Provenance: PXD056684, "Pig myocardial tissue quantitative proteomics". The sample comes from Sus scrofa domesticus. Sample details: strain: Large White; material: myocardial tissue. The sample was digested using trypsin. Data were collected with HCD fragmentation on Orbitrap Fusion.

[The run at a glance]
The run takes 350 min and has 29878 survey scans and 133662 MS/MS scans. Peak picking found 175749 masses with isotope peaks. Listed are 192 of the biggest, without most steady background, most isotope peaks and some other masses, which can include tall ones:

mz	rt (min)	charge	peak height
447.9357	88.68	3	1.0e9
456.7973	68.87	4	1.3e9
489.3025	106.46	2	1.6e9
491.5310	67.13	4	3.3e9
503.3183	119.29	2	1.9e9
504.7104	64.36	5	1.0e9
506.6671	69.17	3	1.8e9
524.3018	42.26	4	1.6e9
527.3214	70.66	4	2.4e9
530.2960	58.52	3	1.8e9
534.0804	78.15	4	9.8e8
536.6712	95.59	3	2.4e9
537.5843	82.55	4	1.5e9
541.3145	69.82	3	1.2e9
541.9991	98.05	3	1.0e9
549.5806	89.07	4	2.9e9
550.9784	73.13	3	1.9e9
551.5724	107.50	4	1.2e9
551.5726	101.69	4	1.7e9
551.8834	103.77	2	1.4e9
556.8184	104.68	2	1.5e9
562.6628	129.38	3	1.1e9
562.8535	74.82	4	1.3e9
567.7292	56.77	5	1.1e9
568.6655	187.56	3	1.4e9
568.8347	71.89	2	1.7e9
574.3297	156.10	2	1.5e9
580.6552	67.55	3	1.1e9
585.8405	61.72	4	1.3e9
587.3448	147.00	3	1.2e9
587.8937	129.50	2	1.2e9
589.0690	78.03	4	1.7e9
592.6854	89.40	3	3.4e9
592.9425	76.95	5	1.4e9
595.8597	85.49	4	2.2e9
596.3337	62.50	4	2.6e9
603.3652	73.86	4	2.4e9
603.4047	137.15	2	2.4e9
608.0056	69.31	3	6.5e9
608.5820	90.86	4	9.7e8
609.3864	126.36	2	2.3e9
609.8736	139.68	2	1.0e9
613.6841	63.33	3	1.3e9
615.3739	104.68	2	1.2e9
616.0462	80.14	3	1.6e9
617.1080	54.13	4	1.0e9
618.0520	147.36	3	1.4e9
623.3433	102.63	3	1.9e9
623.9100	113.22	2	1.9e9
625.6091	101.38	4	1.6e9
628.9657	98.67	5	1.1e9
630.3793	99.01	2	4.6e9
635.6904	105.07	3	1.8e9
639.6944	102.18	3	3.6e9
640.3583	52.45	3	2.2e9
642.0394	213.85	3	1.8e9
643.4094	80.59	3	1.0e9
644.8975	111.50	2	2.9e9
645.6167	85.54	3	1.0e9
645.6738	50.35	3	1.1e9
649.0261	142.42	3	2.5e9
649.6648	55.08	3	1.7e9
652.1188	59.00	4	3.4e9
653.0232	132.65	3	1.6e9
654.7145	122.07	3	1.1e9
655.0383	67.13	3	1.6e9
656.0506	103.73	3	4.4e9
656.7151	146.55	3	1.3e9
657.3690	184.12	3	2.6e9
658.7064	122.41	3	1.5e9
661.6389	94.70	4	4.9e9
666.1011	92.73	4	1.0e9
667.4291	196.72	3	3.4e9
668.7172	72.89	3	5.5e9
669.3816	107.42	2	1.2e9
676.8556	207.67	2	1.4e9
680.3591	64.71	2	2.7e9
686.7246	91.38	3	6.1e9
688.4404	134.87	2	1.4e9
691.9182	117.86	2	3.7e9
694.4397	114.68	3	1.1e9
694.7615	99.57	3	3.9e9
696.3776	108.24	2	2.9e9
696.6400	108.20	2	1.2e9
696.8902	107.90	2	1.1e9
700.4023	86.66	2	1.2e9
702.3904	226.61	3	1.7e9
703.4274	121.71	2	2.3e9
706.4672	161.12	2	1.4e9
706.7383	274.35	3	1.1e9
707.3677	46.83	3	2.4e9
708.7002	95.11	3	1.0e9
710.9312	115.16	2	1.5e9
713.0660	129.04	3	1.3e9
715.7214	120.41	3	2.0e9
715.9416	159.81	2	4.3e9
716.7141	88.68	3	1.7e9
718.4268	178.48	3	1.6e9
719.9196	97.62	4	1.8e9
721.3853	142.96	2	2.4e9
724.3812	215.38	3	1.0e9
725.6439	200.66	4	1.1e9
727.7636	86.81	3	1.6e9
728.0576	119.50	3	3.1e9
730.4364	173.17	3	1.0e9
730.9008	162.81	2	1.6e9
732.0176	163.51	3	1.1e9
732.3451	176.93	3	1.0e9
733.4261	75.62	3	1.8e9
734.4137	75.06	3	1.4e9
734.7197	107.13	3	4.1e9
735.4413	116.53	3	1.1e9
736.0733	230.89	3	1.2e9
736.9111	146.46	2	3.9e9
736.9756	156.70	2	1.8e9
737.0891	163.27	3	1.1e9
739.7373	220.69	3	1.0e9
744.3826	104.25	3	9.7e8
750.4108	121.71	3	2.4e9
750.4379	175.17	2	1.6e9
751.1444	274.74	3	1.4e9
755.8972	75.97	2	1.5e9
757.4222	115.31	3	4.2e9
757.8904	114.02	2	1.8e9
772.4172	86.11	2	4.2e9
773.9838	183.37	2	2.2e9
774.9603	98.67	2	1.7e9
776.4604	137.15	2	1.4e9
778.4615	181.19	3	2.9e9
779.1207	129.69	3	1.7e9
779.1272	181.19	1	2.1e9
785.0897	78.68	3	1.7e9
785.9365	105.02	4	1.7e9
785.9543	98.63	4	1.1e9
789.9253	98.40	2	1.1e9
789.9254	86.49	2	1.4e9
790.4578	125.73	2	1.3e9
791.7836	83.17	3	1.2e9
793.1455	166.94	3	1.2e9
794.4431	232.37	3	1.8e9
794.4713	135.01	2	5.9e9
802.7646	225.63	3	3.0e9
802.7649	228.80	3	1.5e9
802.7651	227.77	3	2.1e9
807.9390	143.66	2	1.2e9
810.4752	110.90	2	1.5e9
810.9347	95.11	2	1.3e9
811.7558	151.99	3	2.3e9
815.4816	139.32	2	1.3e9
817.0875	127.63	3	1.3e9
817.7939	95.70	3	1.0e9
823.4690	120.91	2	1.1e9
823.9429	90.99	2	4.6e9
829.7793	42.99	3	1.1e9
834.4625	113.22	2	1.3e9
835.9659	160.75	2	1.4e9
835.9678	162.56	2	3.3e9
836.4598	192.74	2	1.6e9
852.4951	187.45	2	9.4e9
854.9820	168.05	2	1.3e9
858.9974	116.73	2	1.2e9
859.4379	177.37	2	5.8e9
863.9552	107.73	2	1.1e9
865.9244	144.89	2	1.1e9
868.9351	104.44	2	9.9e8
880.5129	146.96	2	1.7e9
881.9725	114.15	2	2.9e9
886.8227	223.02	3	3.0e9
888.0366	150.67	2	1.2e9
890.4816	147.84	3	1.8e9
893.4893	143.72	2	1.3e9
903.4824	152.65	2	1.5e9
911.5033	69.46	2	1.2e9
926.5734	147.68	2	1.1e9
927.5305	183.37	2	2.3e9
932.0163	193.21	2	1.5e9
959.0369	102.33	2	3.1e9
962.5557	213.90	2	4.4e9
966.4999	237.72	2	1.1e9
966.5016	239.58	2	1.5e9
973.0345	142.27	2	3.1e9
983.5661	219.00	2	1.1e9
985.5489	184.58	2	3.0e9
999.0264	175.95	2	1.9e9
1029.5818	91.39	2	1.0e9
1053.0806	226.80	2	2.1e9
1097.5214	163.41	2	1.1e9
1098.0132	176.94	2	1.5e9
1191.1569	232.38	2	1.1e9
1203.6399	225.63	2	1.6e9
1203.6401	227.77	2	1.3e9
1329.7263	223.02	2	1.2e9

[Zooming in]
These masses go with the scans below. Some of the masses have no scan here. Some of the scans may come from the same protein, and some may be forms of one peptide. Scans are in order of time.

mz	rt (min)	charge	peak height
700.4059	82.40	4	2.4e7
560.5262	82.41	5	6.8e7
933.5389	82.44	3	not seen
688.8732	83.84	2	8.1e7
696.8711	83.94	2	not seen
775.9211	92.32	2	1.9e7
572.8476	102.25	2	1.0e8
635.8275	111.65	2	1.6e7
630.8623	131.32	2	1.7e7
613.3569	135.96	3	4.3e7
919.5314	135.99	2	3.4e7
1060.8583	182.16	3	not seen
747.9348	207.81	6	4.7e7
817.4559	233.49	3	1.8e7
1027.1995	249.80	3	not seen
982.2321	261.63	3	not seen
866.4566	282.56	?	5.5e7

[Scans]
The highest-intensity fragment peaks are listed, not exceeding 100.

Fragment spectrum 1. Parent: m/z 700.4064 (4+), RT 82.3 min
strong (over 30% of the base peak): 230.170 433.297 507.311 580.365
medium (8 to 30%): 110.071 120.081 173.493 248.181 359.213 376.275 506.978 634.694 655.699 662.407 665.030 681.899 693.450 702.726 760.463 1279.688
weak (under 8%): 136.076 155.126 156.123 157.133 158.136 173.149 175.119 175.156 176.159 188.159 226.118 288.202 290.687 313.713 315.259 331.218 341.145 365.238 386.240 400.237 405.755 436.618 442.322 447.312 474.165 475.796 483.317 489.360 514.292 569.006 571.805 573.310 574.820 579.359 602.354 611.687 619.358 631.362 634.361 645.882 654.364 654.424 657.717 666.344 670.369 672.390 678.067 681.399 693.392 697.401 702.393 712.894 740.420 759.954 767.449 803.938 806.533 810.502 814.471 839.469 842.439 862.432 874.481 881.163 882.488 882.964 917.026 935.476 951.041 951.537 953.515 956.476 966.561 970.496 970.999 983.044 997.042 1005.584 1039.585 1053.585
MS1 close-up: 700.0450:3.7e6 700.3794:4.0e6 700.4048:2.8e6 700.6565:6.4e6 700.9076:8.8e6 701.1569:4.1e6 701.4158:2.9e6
Proposed sequence: [TMT6plex]-EPHK[TMT6plex]K[TMT6plex]PDPSEC[Carbamidomethyl]LLFGK[TMT6plex]
Certainty: confident
Source protein: Branched-chain-amino-acid aminotransferase, mitochondrial (BCAT2, A0A8D1P2D0)
Peak assignments: 376.275 y1, 433.297 y2, 580.365 y3, 290.687 y3^2, 693.450 y4, 806.533 y5, 966.561 y6, 1279.688 y9, 359.213 b1, 475.796 b4^2, 654.424 b5^2, 436.618 b5^3, 760.463 b7^2, 507.311 b7^3, 917.026 b10^2, 611.687 b10^3, 997.042 b11^2, 665.030 b11^3, 1053.585 b12^2, 702.726 b12^3, 740.420 b13^3, 331.218 a1, 474.165 int. PSEC[Carbamidomethyl], 110.071 immonium H, 120.081 immonium F, 230.170 intact tag

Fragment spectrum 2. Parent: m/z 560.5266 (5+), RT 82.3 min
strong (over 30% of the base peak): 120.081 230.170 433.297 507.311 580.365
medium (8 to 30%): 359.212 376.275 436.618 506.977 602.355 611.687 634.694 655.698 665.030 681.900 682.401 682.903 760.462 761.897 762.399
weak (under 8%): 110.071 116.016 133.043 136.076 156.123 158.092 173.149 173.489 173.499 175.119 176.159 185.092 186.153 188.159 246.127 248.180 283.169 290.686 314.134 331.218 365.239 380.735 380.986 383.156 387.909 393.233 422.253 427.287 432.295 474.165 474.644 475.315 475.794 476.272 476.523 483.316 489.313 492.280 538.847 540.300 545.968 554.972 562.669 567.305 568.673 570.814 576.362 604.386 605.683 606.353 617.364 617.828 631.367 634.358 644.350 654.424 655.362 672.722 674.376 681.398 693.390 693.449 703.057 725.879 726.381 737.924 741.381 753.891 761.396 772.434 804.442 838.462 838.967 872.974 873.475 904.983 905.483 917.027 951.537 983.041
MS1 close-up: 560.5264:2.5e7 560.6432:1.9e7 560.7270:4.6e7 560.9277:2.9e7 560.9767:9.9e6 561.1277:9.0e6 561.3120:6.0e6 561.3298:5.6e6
The same neutral mass as scan 1, in a different charge state and at about the same time. Shared peaks include scan 1's b10^2, b10^3, b11^3, y1, y2, y3, y3^2 and y4.
Proposed sequence: [TMT6plex]-EPHK[TMT6plex]K[TMT6plex]PDPSEC[Carbamidomethyl]LLFGK[TMT6plex]
Certainty: confident
Source protein: Branched-chain-amino-acid aminotransferase, mitochondrial (BCAT2, A0A8D1P2D0)
Peak assignments: 376.275 y1, 433.297 y2, 580.365 y3, 290.686 y3^2, 693.449 y4, 359.212 b1, 475.794 b4^2, 654.424 b5^2, 436.618 b5^3, 760.462 b7^2, 507.311 b7^3, 568.673 b9^3, 917.027 b10^2, 611.687 b10^3, 665.030 b11^3, 331.218 a1, 185.092 int. PS, 314.134 int. PSE, 474.165 int. PSEC[Carbamidomethyl], 110.071 immonium H, 120.081 immonium F, 133.043 immonium C(cam), 230.170 intact tag

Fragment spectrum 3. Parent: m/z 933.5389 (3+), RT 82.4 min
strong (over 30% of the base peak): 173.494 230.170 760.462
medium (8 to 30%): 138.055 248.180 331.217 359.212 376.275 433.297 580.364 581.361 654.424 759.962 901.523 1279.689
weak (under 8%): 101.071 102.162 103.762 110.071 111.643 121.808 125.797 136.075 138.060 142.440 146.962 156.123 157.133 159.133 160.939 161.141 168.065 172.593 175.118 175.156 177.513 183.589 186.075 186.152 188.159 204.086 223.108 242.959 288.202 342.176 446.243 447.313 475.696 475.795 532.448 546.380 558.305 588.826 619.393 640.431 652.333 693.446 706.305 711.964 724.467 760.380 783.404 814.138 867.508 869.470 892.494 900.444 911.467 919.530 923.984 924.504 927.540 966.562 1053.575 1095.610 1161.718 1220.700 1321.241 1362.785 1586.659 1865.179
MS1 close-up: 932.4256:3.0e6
Same neutral mass as scan 1, in a different charge state and at about the same time. Shared peaks include that scan's b7^2, b12^2, y1, y2, y3, y4, y6 and y9.
Proposed sequence: [TMT6plex]-EPHK[TMT6plex]K[TMT6plex]PDPSEC[Carbamidomethyl]LLFGK[TMT6plex]
Certainty: confident
Source protein: Branched-chain-amino-acid aminotransferase, mitochondrial (BCAT2, A0A8D1P2D0)
Peak assignments: 376.275 y1, 433.297 y2, 580.364 y3, 693.446 y4, 966.562 y6, 1095.610 y7, 1279.689 y9, 1220.700 y15^2, 814.138 y15^3, 359.212 b1, 475.795 b4^2, 654.424 b5^2, 760.462 b7^2, 1053.575 b12^2, 331.217 a1, 927.540 parent-H2O^3, 1161.718 int. PHK[TMT6plex]K[TMT6plex]PD, 110.071 immonium H, 230.170 intact tag

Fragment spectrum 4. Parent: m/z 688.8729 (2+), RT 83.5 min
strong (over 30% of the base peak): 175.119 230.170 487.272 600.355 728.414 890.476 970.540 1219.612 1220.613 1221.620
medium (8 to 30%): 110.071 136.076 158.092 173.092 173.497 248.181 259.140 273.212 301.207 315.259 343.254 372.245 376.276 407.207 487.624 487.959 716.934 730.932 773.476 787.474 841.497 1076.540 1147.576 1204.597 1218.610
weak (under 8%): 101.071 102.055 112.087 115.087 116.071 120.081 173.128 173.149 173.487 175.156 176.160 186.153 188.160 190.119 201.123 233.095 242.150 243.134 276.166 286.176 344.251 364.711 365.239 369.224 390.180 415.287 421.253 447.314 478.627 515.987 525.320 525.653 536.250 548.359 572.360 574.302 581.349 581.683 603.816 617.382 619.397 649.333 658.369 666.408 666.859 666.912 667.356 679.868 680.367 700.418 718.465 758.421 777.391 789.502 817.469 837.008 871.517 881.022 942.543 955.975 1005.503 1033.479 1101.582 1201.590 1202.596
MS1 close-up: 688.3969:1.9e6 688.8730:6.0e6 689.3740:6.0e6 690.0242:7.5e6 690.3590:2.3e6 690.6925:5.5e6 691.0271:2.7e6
Proposed sequence: [TMT6plex]-AADLQLEMTR
Certainty: confident
Source protein: Branched-chain-amino-acid aminotransferase, mitochondrial (BCAT2, A0A8D1P2D0)
Peak assignments: 175.119 y1, 276.166 y2, 407.207 y3, 536.250 y4, 649.333 y5, 777.391 y6, 890.476 y7, 1005.503 y8, 1076.540 y9, 301.207 b1, 372.245 b2, 487.272 b3, 600.355 b4, 728.414 b5, 841.497 b6, 970.540 b7, 1101.582 b8, 158.092 y1-NH3, 259.140 y2-NH3, 390.180 y3-NH3, 273.212 a1, 344.251 a2, 572.360 a4, 700.418 a5, 942.543 a7, 679.868 parent-H2O^2, 101.071 immonium Q, 102.055 immonium E, 112.087 immonium R-NH3, 230.170 intact tag, 680.367 parent-H2O^2 M+1

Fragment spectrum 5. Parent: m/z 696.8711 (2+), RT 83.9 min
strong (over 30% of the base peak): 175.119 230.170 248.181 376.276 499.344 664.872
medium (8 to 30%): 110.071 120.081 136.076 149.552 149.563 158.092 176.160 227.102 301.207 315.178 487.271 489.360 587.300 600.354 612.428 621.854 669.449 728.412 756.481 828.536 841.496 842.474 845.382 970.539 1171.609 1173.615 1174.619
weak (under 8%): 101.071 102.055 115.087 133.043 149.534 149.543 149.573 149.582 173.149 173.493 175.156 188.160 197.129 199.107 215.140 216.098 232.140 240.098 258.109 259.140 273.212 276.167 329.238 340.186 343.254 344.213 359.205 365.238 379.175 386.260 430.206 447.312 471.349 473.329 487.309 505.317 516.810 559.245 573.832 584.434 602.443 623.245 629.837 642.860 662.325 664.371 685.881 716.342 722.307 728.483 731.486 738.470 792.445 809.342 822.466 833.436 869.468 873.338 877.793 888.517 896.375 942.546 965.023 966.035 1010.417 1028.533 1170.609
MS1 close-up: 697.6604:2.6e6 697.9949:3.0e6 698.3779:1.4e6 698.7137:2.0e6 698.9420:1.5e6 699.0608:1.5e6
Against scan 4, this peptide measures about 16.00 Da heavier. Recurring here: that scan's b1, b3, b4, b5, b6, b7, y1 and y2.
Proposed sequence: [TMT6plex]-AADLQLEM[Oxidation]TR
Certainty: probable
Source protein: Branched-chain-amino-acid aminotransferase, mitochondrial (BCAT2, A0A8D1P2D0)
Peak assignments: 175.119 y1, 276.167 y2, 301.207 b1, 487.271 b3, 600.354 b4, 728.412 b5, 841.496 b6, 970.539 b7, 158.092 y1-NH3, 259.140 y2-NH3, 359.205 y3-CH4SO, 842.474 y7-CH4SO, 1028.533 y9-CH4SO, 273.212 a1, 942.546 a7, 664.872 parent-CH4SO^2, 101.071 immonium Q, 102.055 immonium E, 230.170 intact tag
Probable co-eluting peptide: [TMT6plex]-VGLIGSC[Carbamidomethyl]TNSSYEDM[Oxidation]GR, charge 3, m/z 697.66; its peaks: 232.140 y2, 379.175 y3, 386.260 b2, 499.344 b3, 612.428 b4, 623.245 y5, 669.449 b5, 756.481 b6, 873.338 y7

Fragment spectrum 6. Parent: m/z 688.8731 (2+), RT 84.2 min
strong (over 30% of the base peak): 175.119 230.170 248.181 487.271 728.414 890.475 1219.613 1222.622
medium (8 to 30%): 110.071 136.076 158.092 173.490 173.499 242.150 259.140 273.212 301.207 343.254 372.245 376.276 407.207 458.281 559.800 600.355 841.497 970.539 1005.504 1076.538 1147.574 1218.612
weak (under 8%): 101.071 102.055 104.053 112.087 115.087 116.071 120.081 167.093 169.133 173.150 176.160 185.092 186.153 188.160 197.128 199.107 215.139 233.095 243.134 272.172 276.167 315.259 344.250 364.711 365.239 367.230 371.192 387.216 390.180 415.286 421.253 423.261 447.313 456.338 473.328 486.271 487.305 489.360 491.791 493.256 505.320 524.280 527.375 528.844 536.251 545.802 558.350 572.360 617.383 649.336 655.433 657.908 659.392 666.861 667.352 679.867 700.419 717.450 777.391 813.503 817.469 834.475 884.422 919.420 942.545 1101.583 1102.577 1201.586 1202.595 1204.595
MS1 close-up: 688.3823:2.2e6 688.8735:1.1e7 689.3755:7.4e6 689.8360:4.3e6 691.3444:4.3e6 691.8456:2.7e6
Same precursor as scan 4. Recurring here: that scan's y2, y3, y4, y5, y6, y7, y8 and y9.
Proposed sequence: [TMT6plex]-AADLQLEMTR
Certainty: confident
Source protein: Branched-chain-amino-acid aminotransferase, mitochondrial (BCAT2, A0A8D1P2D0)
Peak assignments: 175.119 y1, 276.167 y2, 407.207 y3, 536.251 y4, 649.336 y5, 777.391 y6, 890.475 y7, 1005.504 y8, 1076.538 y9, 301.207 b1, 372.245 b2, 487.271 b3, 600.355 b4, 728.414 b5, 841.497 b6, 970.539 b7, 1101.583 b8, 158.092 y1-NH3, 259.140 y2-NH3, 390.180 y3-NH3, 273.212 a1, 344.250 a2, 572.360 a4, 700.419 a5, 813.503 a6, 942.545 a7, 679.867 parent-H2O^2, 215.139 int. LE-CO, 233.095 int. MT, 242.150 int. LQ, 243.134 int. LE, 371.192 int. QLE, 101.071 immonium Q, 102.055 immonium E, 104.053 immonium M, 112.087 immonium R-NH3, 230.170 intact tag, 1102.577 b8 M+1

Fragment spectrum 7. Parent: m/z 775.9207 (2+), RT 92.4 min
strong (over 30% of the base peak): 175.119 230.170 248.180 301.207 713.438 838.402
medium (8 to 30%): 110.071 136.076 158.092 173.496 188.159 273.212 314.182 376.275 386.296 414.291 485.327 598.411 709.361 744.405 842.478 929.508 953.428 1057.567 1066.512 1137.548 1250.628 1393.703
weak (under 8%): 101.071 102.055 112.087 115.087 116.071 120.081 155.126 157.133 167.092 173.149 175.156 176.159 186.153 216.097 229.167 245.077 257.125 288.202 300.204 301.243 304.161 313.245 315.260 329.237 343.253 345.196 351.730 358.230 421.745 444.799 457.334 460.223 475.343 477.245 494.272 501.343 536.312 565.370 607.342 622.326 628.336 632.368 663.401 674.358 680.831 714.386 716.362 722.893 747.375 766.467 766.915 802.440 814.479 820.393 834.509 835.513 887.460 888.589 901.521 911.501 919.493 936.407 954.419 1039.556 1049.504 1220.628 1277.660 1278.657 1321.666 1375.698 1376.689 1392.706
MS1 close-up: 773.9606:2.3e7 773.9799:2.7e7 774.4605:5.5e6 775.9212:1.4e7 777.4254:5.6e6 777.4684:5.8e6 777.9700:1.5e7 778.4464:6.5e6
Proposed sequence: [TMT6plex]-ALALDESQYGVR
Certainty: confident
Source protein: Branched-chain-amino-acid aminotransferase, mitochondrial (BCAT2, A0A8D1P2D0)
Peak assignments: 175.119 y1, 494.272 y4, 622.326 y5, 709.361 y6, 838.402 y7, 953.428 y8, 1066.512 y9, 1137.548 y10, 1250.628 y11, 301.207 b1, 414.291 b2, 485.327 b3, 598.411 b4, 713.438 b5, 842.478 b6, 929.508 b7, 1057.567 b8, 1220.628 b9, 1277.660 b10, 158.092 y1-NH3, 314.182 y3-NH3, 477.245 y4-NH3, 820.393 y7-H2O, 936.407 y8-NH3, 911.501 b7-H2O, 1039.556 b8-H2O, 273.212 a1, 386.296 a2, 457.334 a3, 814.479 a6, 901.521 a7, 766.915 parent-H2O^2, 216.097 int. SQ, 245.077 int. DE, 101.071 immonium Q, 102.055 immonium E, 112.087 immonium R-NH3, 136.076 immonium Y, 230.170 intact tag, 1278.657 b10 M+1

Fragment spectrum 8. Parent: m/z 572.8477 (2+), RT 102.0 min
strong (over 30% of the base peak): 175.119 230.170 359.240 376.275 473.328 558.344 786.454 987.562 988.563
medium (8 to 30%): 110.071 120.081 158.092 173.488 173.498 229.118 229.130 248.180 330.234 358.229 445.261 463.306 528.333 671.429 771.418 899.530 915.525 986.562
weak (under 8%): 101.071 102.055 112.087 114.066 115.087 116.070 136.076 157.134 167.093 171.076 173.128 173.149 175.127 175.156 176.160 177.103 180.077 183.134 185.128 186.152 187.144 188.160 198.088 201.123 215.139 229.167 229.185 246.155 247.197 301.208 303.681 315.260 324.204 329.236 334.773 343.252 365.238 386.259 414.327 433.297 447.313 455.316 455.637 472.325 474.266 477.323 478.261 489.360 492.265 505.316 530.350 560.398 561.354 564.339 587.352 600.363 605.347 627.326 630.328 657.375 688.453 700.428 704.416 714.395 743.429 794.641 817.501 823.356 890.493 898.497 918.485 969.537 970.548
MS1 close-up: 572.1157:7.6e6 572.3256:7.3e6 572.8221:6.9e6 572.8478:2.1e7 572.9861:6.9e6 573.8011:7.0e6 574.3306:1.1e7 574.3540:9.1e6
Proposed sequence: [TMT6plex]-QSLLDLAR
Certainty: confident
Source protein: Branched-chain-amino-acid aminotransferase, mitochondrial (BCAT2, A0A8D1P2D0)
Peak assignments: 175.119 y1, 246.155 y2, 359.240 y3, 474.266 y4, 587.352 y5, 700.428 y6, 358.229 b1, 445.261 b2, 558.344 b3, 671.429 b4, 786.454 b5, 158.092 y1-NH3, 229.130 y2-NH3, 330.234 a1, 530.350 a3, 564.339 parent-NH3^2, 101.071 immonium Q, 112.087 immonium R-NH3, 230.170 intact tag
Probable co-eluting peptide: [TMT6plex]-ALNEGGFQSIPK[TMT6plex], charge 3, m/z 573.67; its peaks: 376.275 y1, 473.328 y2, 528.333 b3, 657.375 b4, 714.395 b5, 771.418 b6, 918.485 b7

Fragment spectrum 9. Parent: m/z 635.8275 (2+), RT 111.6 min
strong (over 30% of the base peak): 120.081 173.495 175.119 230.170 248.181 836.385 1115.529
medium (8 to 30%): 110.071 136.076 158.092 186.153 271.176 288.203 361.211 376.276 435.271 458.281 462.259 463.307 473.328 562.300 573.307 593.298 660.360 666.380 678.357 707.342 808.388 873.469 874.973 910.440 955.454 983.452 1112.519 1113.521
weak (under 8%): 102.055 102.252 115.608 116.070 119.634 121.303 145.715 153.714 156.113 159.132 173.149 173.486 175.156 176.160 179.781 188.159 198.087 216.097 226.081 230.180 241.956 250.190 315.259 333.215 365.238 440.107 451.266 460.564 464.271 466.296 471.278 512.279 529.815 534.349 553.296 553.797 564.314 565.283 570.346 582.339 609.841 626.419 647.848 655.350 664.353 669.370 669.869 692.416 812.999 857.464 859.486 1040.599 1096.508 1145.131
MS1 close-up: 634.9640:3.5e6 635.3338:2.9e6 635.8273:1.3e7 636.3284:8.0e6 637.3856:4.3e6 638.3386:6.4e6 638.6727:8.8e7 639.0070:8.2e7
Proposed sequence: [TMT6plex]-MTMNEFLR
Certainty: confident
Source protein: Branched-chain-amino-acid aminotransferase, mitochondrial (BCAT2, A0A8D1P2D0)
Peak assignments: 175.119 y1, 288.203 y2, 435.271 y3, 564.314 y4, 678.357 y5, 910.440 y7, 361.211 b1, 462.259 b2, 593.298 b3, 707.342 b4, 836.385 b5, 983.452 b6, 158.092 y1-NH3, 271.176 y2-NH3, 333.215 a1, 808.388 a5, 955.454 a6, 102.055 immonium E, 120.081 immonium F, 230.170 intact tag

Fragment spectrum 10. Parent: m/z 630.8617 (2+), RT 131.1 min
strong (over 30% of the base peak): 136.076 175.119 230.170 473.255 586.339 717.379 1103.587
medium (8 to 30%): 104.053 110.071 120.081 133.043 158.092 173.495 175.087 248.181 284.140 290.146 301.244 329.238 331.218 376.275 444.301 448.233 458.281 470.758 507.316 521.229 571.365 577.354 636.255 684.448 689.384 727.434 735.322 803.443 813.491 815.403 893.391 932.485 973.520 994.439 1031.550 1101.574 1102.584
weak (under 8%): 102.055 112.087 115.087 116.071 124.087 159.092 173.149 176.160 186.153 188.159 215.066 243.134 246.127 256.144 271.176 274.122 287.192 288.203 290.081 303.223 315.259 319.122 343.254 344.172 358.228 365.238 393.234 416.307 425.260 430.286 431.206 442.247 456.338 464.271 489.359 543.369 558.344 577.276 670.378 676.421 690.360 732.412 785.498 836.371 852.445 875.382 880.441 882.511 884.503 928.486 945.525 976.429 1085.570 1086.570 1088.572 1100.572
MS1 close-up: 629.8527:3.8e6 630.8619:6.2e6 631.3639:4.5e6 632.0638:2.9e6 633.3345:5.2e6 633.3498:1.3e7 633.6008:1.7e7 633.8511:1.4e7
Proposed sequence: [TMT6plex]-VELLEC[Carbamidomethyl]IR
Certainty: confident
Source protein: Branched-chain-amino-acid aminotransferase, mitochondrial (BCAT2, A0A8D1P2D0)
Peak assignments: 175.119 y1, 288.203 y2, 448.233 y3, 577.276 y4, 690.360 y5, 803.443 y6, 932.485 y7, 329.238 b1, 458.281 b2, 571.365 b3, 684.448 b4, 813.491 b5, 973.520 b6, 158.092 y1-NH3, 271.176 y2-NH3, 431.206 y3-NH3, 301.244 a1, 430.286 a2, 543.369 a3, 785.498 a5, 945.525 a6, 102.055 immonium E, 112.087 immonium R-NH3, 133.043 immonium C(cam), 230.170 intact tag

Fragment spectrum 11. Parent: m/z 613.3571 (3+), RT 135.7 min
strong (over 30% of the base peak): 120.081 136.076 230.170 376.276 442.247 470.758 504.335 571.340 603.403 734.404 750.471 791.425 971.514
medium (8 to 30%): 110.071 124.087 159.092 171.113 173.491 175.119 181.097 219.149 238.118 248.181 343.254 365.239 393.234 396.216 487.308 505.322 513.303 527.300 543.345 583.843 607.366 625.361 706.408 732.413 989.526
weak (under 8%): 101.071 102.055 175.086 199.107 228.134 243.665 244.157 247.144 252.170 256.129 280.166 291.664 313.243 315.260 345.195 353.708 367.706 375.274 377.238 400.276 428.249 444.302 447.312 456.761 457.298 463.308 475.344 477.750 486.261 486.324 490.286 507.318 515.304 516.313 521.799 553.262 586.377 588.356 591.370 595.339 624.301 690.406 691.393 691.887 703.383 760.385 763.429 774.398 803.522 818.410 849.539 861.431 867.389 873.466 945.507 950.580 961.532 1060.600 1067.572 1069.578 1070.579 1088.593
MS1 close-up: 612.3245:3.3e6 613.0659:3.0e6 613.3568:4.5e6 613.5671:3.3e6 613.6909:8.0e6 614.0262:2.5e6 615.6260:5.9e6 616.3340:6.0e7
Proposed sequence: [TMT6plex]-IGGNYGPTVFVQK[TMT6plex]
Certainty: confident
Source protein: Branched-chain-amino-acid aminotransferase, mitochondrial (BCAT2, A0A8D1P2D0)
Peak assignments: 376.276 y1, 504.335 y2, 603.403 y3, 750.471 y4, 849.539 y5, 950.580 y6, 691.393 y10^2, 343.254 b1, 400.276 b2, 457.298 b3, 571.340 b4, 734.404 b5, 791.425 b6, 989.526 b8, 1088.593 b9, 486.324 y2-H2O, 487.308 y2-NH3, 244.157 y2-NH3^2, 586.377 y3-NH3, 625.361 y9-H2O^2, 774.398 b6-NH3, 971.514 b8-H2O, 1070.579 b9-H2O, 315.260 a1, 543.345 a4, 706.408 a5, 763.429 a6, 961.532 a8, 1060.600 a9, 171.113 int. PT-CO, 181.097 int. PT-H2O, 199.107 int. PT, 219.149 int. VF-CO, 228.134 int. VQ, 238.118 int. GPT-H2O, 247.144 int. VF, 256.129 int. GPT, 101.071 immonium Q, 120.081 immonium F, 136.076 immonium Y, 230.170 intact tag

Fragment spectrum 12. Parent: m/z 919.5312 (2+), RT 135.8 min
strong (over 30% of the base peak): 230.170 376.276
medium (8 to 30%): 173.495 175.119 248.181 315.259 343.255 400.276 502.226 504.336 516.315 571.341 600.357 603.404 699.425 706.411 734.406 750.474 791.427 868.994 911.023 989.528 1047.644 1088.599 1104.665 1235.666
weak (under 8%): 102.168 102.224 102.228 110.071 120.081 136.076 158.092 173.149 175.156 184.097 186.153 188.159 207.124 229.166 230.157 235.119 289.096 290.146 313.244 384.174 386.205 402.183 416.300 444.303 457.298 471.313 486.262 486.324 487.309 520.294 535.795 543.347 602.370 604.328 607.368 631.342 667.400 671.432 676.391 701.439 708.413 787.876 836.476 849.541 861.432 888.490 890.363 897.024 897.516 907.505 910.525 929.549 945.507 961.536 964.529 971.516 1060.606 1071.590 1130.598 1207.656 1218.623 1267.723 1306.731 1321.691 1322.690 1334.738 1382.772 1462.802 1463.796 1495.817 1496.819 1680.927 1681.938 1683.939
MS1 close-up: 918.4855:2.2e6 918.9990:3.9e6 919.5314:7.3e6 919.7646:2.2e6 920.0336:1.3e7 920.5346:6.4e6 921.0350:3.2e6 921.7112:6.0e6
Same neutral mass as scan 11, in a different charge state and at about the same time. The peaks in common include that scan's b6, b8, b9, y1, y2, y3, y4 and y5.
Proposed sequence: [TMT6plex]-IGGNYGPTVFVQK[TMT6plex]
Certainty: confident
Source protein: Branched-chain-amino-acid aminotransferase, mitochondrial (BCAT2, A0A8D1P2D0)
Peak assignments: 376.276 y1, 504.336 y2, 603.404 y3, 750.474 y4, 849.541 y5, 1047.644 y7, 1104.665 y8, 1267.723 y9, 1495.817 y12, 343.255 b1, 400.276 b2, 457.298 b3, 571.341 b4, 734.406 b5, 791.427 b6, 989.528 b8, 1088.599 b9, 1235.666 b10, 1334.738 b11, 1462.802 b12, 486.324 y2-H2O, 487.309 y2-NH3, 971.516 b8-H2O, 315.259 a1, 543.347 a4, 706.411 a5, 961.536 a8, 1060.606 a9, 1306.731 a11, 910.525 parent-H2O^2, 911.023 parent-NH3^2, 120.081 immonium F, 136.076 immonium Y, 230.170 intact tag, 1463.796 b12 M+1, 1496.819 y12 M+1

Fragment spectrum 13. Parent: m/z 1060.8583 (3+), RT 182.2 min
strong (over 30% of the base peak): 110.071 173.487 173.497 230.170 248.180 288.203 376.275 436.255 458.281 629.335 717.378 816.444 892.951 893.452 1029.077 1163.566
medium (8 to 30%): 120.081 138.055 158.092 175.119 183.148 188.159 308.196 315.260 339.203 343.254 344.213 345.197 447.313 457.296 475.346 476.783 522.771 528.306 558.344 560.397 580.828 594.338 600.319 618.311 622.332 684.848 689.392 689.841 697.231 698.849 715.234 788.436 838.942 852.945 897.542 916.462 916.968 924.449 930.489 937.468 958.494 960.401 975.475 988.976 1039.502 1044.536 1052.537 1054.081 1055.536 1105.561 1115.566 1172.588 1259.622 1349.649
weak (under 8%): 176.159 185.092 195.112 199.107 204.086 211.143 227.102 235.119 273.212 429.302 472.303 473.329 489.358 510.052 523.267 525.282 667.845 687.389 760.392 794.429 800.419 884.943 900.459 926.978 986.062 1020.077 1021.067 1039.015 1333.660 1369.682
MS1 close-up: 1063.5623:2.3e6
Proposed sequence: [TMT6plex]-LDC[Carbamidomethyl]VVNNAGSHPPLQWPEETSIQGFR
Certainty: confident
Source protein: Branched-chain-amino-acid aminotransferase, mitochondrial (BCAT2, A0A8D1P2D0)
Peak assignments: 175.119 y1, 937.468 y8, 1163.566 y10, 1349.649 y11, 892.951 y15^2, 343.254 b1, 458.281 b2, 618.311 b3, 717.378 b4, 816.444 b5, 930.489 b6, 1044.536 b7, 1115.566 b8, 1172.588 b9, 1259.622 b10, 698.849 b11^2, 916.462 b15^2, 158.092 y1-NH3, 689.841 b11-H2O^2, 315.260 a1, 308.196 int. PPL, 339.203 int. PLQ, 436.255 int. PPLQ, 525.282 int. PLQW, 622.332 int. PPLQW, 110.071 immonium H, 120.081 immonium F, 230.170 intact tag, 893.452 y15^2 M+1, 916.968 b15^2 M+1

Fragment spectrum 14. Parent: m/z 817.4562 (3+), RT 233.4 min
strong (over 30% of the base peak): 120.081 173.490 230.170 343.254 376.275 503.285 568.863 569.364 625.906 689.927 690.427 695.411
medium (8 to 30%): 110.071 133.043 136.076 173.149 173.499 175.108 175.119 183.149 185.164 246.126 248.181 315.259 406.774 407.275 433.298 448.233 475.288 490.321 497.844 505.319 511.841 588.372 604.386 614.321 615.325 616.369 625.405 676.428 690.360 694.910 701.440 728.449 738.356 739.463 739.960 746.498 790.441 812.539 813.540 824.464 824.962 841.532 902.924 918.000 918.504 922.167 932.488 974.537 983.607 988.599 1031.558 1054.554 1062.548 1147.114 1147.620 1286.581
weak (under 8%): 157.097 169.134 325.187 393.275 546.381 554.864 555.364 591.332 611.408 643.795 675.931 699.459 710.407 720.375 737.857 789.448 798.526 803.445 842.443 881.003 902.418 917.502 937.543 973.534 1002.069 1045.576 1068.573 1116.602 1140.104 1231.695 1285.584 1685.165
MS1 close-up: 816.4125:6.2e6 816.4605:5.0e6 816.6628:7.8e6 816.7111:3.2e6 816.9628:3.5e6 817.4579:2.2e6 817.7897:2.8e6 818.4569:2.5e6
Against scan 10, the neutral mass is about 1189.64 Da heavier. Shared peaks include scan 10's y1, y3, y5, y6 and y7.
Proposed sequence: [TMT6plex]-LC[Carbamidomethyl]LPSFDK[TMT6plex]VELLEC[Carbamidomethyl]IR
Certainty: confident
Source protein: Branched-chain-amino-acid aminotransferase, mitochondrial (BCAT2, A0A8D1P2D0)
Peak assignments: 175.119 y1, 448.233 y3, 690.360 y5, 803.445 y6, 932.488 y7, 1031.558 y8, 694.910 y9^2, 918.000 y13^2, 974.537 y14^2, 1054.554 y15^2, 343.254 b1, 503.285 b2, 616.369 b3, 1062.548 b7, 710.407 b8^2, 824.464 b10^2, 881.003 b11^2, 937.543 b12^2, 1002.069 b13^2, 695.411 b4-H2O, 315.259 a1, 475.288 a2, 588.372 a3, 699.459 int. K[TMT6plex]VEL, 120.081 immonium F, 133.043 immonium C(cam), 230.170 intact tag, 824.962 b10^2 M+1, 918.504 y13^2 M+1

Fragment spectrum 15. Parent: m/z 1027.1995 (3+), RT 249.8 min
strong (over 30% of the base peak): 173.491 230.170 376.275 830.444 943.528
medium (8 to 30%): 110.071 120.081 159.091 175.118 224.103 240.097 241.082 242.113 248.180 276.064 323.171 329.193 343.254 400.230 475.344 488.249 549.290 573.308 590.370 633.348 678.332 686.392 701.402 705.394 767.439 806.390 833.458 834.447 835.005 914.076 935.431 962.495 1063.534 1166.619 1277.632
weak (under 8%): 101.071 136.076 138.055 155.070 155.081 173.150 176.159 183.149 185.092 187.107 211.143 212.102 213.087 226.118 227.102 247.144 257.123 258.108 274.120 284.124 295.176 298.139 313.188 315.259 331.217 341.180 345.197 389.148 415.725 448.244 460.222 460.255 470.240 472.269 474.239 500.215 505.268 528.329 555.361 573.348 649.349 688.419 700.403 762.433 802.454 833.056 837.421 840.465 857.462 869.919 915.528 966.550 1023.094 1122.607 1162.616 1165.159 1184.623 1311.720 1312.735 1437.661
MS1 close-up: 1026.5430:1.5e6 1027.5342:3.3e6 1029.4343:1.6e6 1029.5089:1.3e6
Proposed sequence: [TMT6plex]-TLEQELPGSVFVLC[Carbamidomethyl]DVTQEDDVK[TMT6plex]
Certainty: confident
Source protein: Branched-chain-amino-acid aminotransferase, mitochondrial (BCAT2, A0A8D1P2D0)
Peak assignments: 376.275 y1, 475.344 y2, 590.370 y3, 705.394 y4, 834.447 y5, 962.495 y6, 1063.534 y7, 1162.616 y8, 1277.632 y9, 1437.661 y10, 331.217 b1, 573.348 b3, 701.402 b4, 830.444 b5, 943.528 b6, 1184.623 b9, 1166.619 b9-H2O, 802.454 a5, 915.528 a6, 224.103 int. PGS-H2O, 242.113 int. PGS, 341.180 int. PGSV, 389.148 int. LC[Carbamidomethyl]D, 488.249 int. PGSVF, 101.071 immonium Q, 120.081 immonium F, 230.170 intact tag

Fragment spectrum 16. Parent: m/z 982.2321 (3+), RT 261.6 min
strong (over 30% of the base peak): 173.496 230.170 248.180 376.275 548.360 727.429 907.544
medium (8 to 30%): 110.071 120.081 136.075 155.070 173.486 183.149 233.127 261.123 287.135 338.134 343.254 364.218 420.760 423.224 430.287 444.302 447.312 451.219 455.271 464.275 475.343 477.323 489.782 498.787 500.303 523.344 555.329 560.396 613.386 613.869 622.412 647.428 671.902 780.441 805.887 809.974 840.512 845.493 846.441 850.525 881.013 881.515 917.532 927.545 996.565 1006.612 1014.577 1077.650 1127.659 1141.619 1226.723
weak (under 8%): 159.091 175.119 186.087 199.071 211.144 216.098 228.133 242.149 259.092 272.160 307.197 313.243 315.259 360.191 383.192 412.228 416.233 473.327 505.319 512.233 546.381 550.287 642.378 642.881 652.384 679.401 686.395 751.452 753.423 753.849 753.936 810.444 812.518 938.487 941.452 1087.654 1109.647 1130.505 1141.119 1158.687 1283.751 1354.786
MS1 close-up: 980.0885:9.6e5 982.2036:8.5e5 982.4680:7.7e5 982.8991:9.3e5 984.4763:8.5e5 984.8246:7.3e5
Proposed sequence: [TMT6plex]-GNVINISSLVGAIGQSQAVPYVATK[TMT6plex]
Certainty: confident
Source protein: Branched-chain-amino-acid aminotransferase, mitochondrial (BCAT2, A0A8D1P2D0)
Peak assignments: 376.275 y1, 477.323 y2, 548.360 y3, 647.428 y4, 907.544 y6, 1006.612 y7, 1077.650 y8, 500.303 b3, 613.386 b4, 727.429 b5, 840.512 b6, 927.545 b7, 1014.577 b8, 1127.659 b9, 1226.723 b10, 1283.751 b11, 1354.786 b12, 996.565 b8-H2O, 812.518 a6, 228.133 int. VGA, 242.149 int. GAI, 272.160 int. VAT, 287.135 int. SQA, 360.191 int. VPY, 136.075 immonium Y, 230.170 intact tag

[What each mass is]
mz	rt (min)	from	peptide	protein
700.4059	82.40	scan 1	[TMT6plex]-EPHK[TMT6plex]K[TMT6plex]PDPSEC[Carbamidomethyl]LLFGK[TMT6plex]	BCAT2
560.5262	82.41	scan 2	[TMT6plex]-EPHK[TMT6plex]K[TMT6plex]PDPSEC[Carbamidomethyl]LLFGK[TMT6plex]	BCAT2
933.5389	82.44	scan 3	[TMT6plex]-EPHK[TMT6plex]K[TMT6plex]PDPSEC[Carbamidomethyl]LLFGK[TMT6plex]	BCAT2
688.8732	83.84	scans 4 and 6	[TMT6plex]-AADLQLEMTR	BCAT2
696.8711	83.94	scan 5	[TMT6plex]-AADLQLEM[Oxidation]TR	BCAT2
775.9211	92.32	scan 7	[TMT6plex]-ALALDESQYGVR	BCAT2
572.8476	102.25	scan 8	[TMT6plex]-QSLLDLAR	BCAT2
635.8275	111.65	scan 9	[TMT6plex]-MTMNEFLR	BCAT2
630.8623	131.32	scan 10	[TMT6plex]-VELLEC[Carbamidomethyl]IR	BCAT2
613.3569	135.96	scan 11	[TMT6plex]-IGGNYGPTVFVQK[TMT6plex]	BCAT2
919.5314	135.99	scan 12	[TMT6plex]-IGGNYGPTVFVQK[TMT6plex]	BCAT2
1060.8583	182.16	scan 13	[TMT6plex]-LDC[Carbamidomethyl]VVNNAGSHPPLQWPEETSIQGFR	BCAT2
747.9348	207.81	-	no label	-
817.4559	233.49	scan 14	[TMT6plex]-LC[Carbamidomethyl]LPSFDK[TMT6plex]VELLEC[Carbamidomethyl]IR	BCAT2
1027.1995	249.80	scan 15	[TMT6plex]-TLEQELPGSVFVLC[Carbamidomethyl]DVTQEDDVK[TMT6plex]	BCAT2
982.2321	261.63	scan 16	[TMT6plex]-GNVINISSLVGAIGQSQAVPYVATK[TMT6plex]	BCAT2
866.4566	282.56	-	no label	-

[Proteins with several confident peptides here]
- Scans 1, 2, 3, 4, 5, 6, 7, 8, 9, 10, 11, 12, 13, 14, 15 and 16: 11 peptides of Branched-chain-amino-acid aminotransferase, mitochondrial (BCAT2, A0A8D1P2D0). These scans cover residues 48-70, 83-108, 134-158, 167-178, 239-264, 340-355, 436-448, 505-512 and 524-531 of its 598 residues.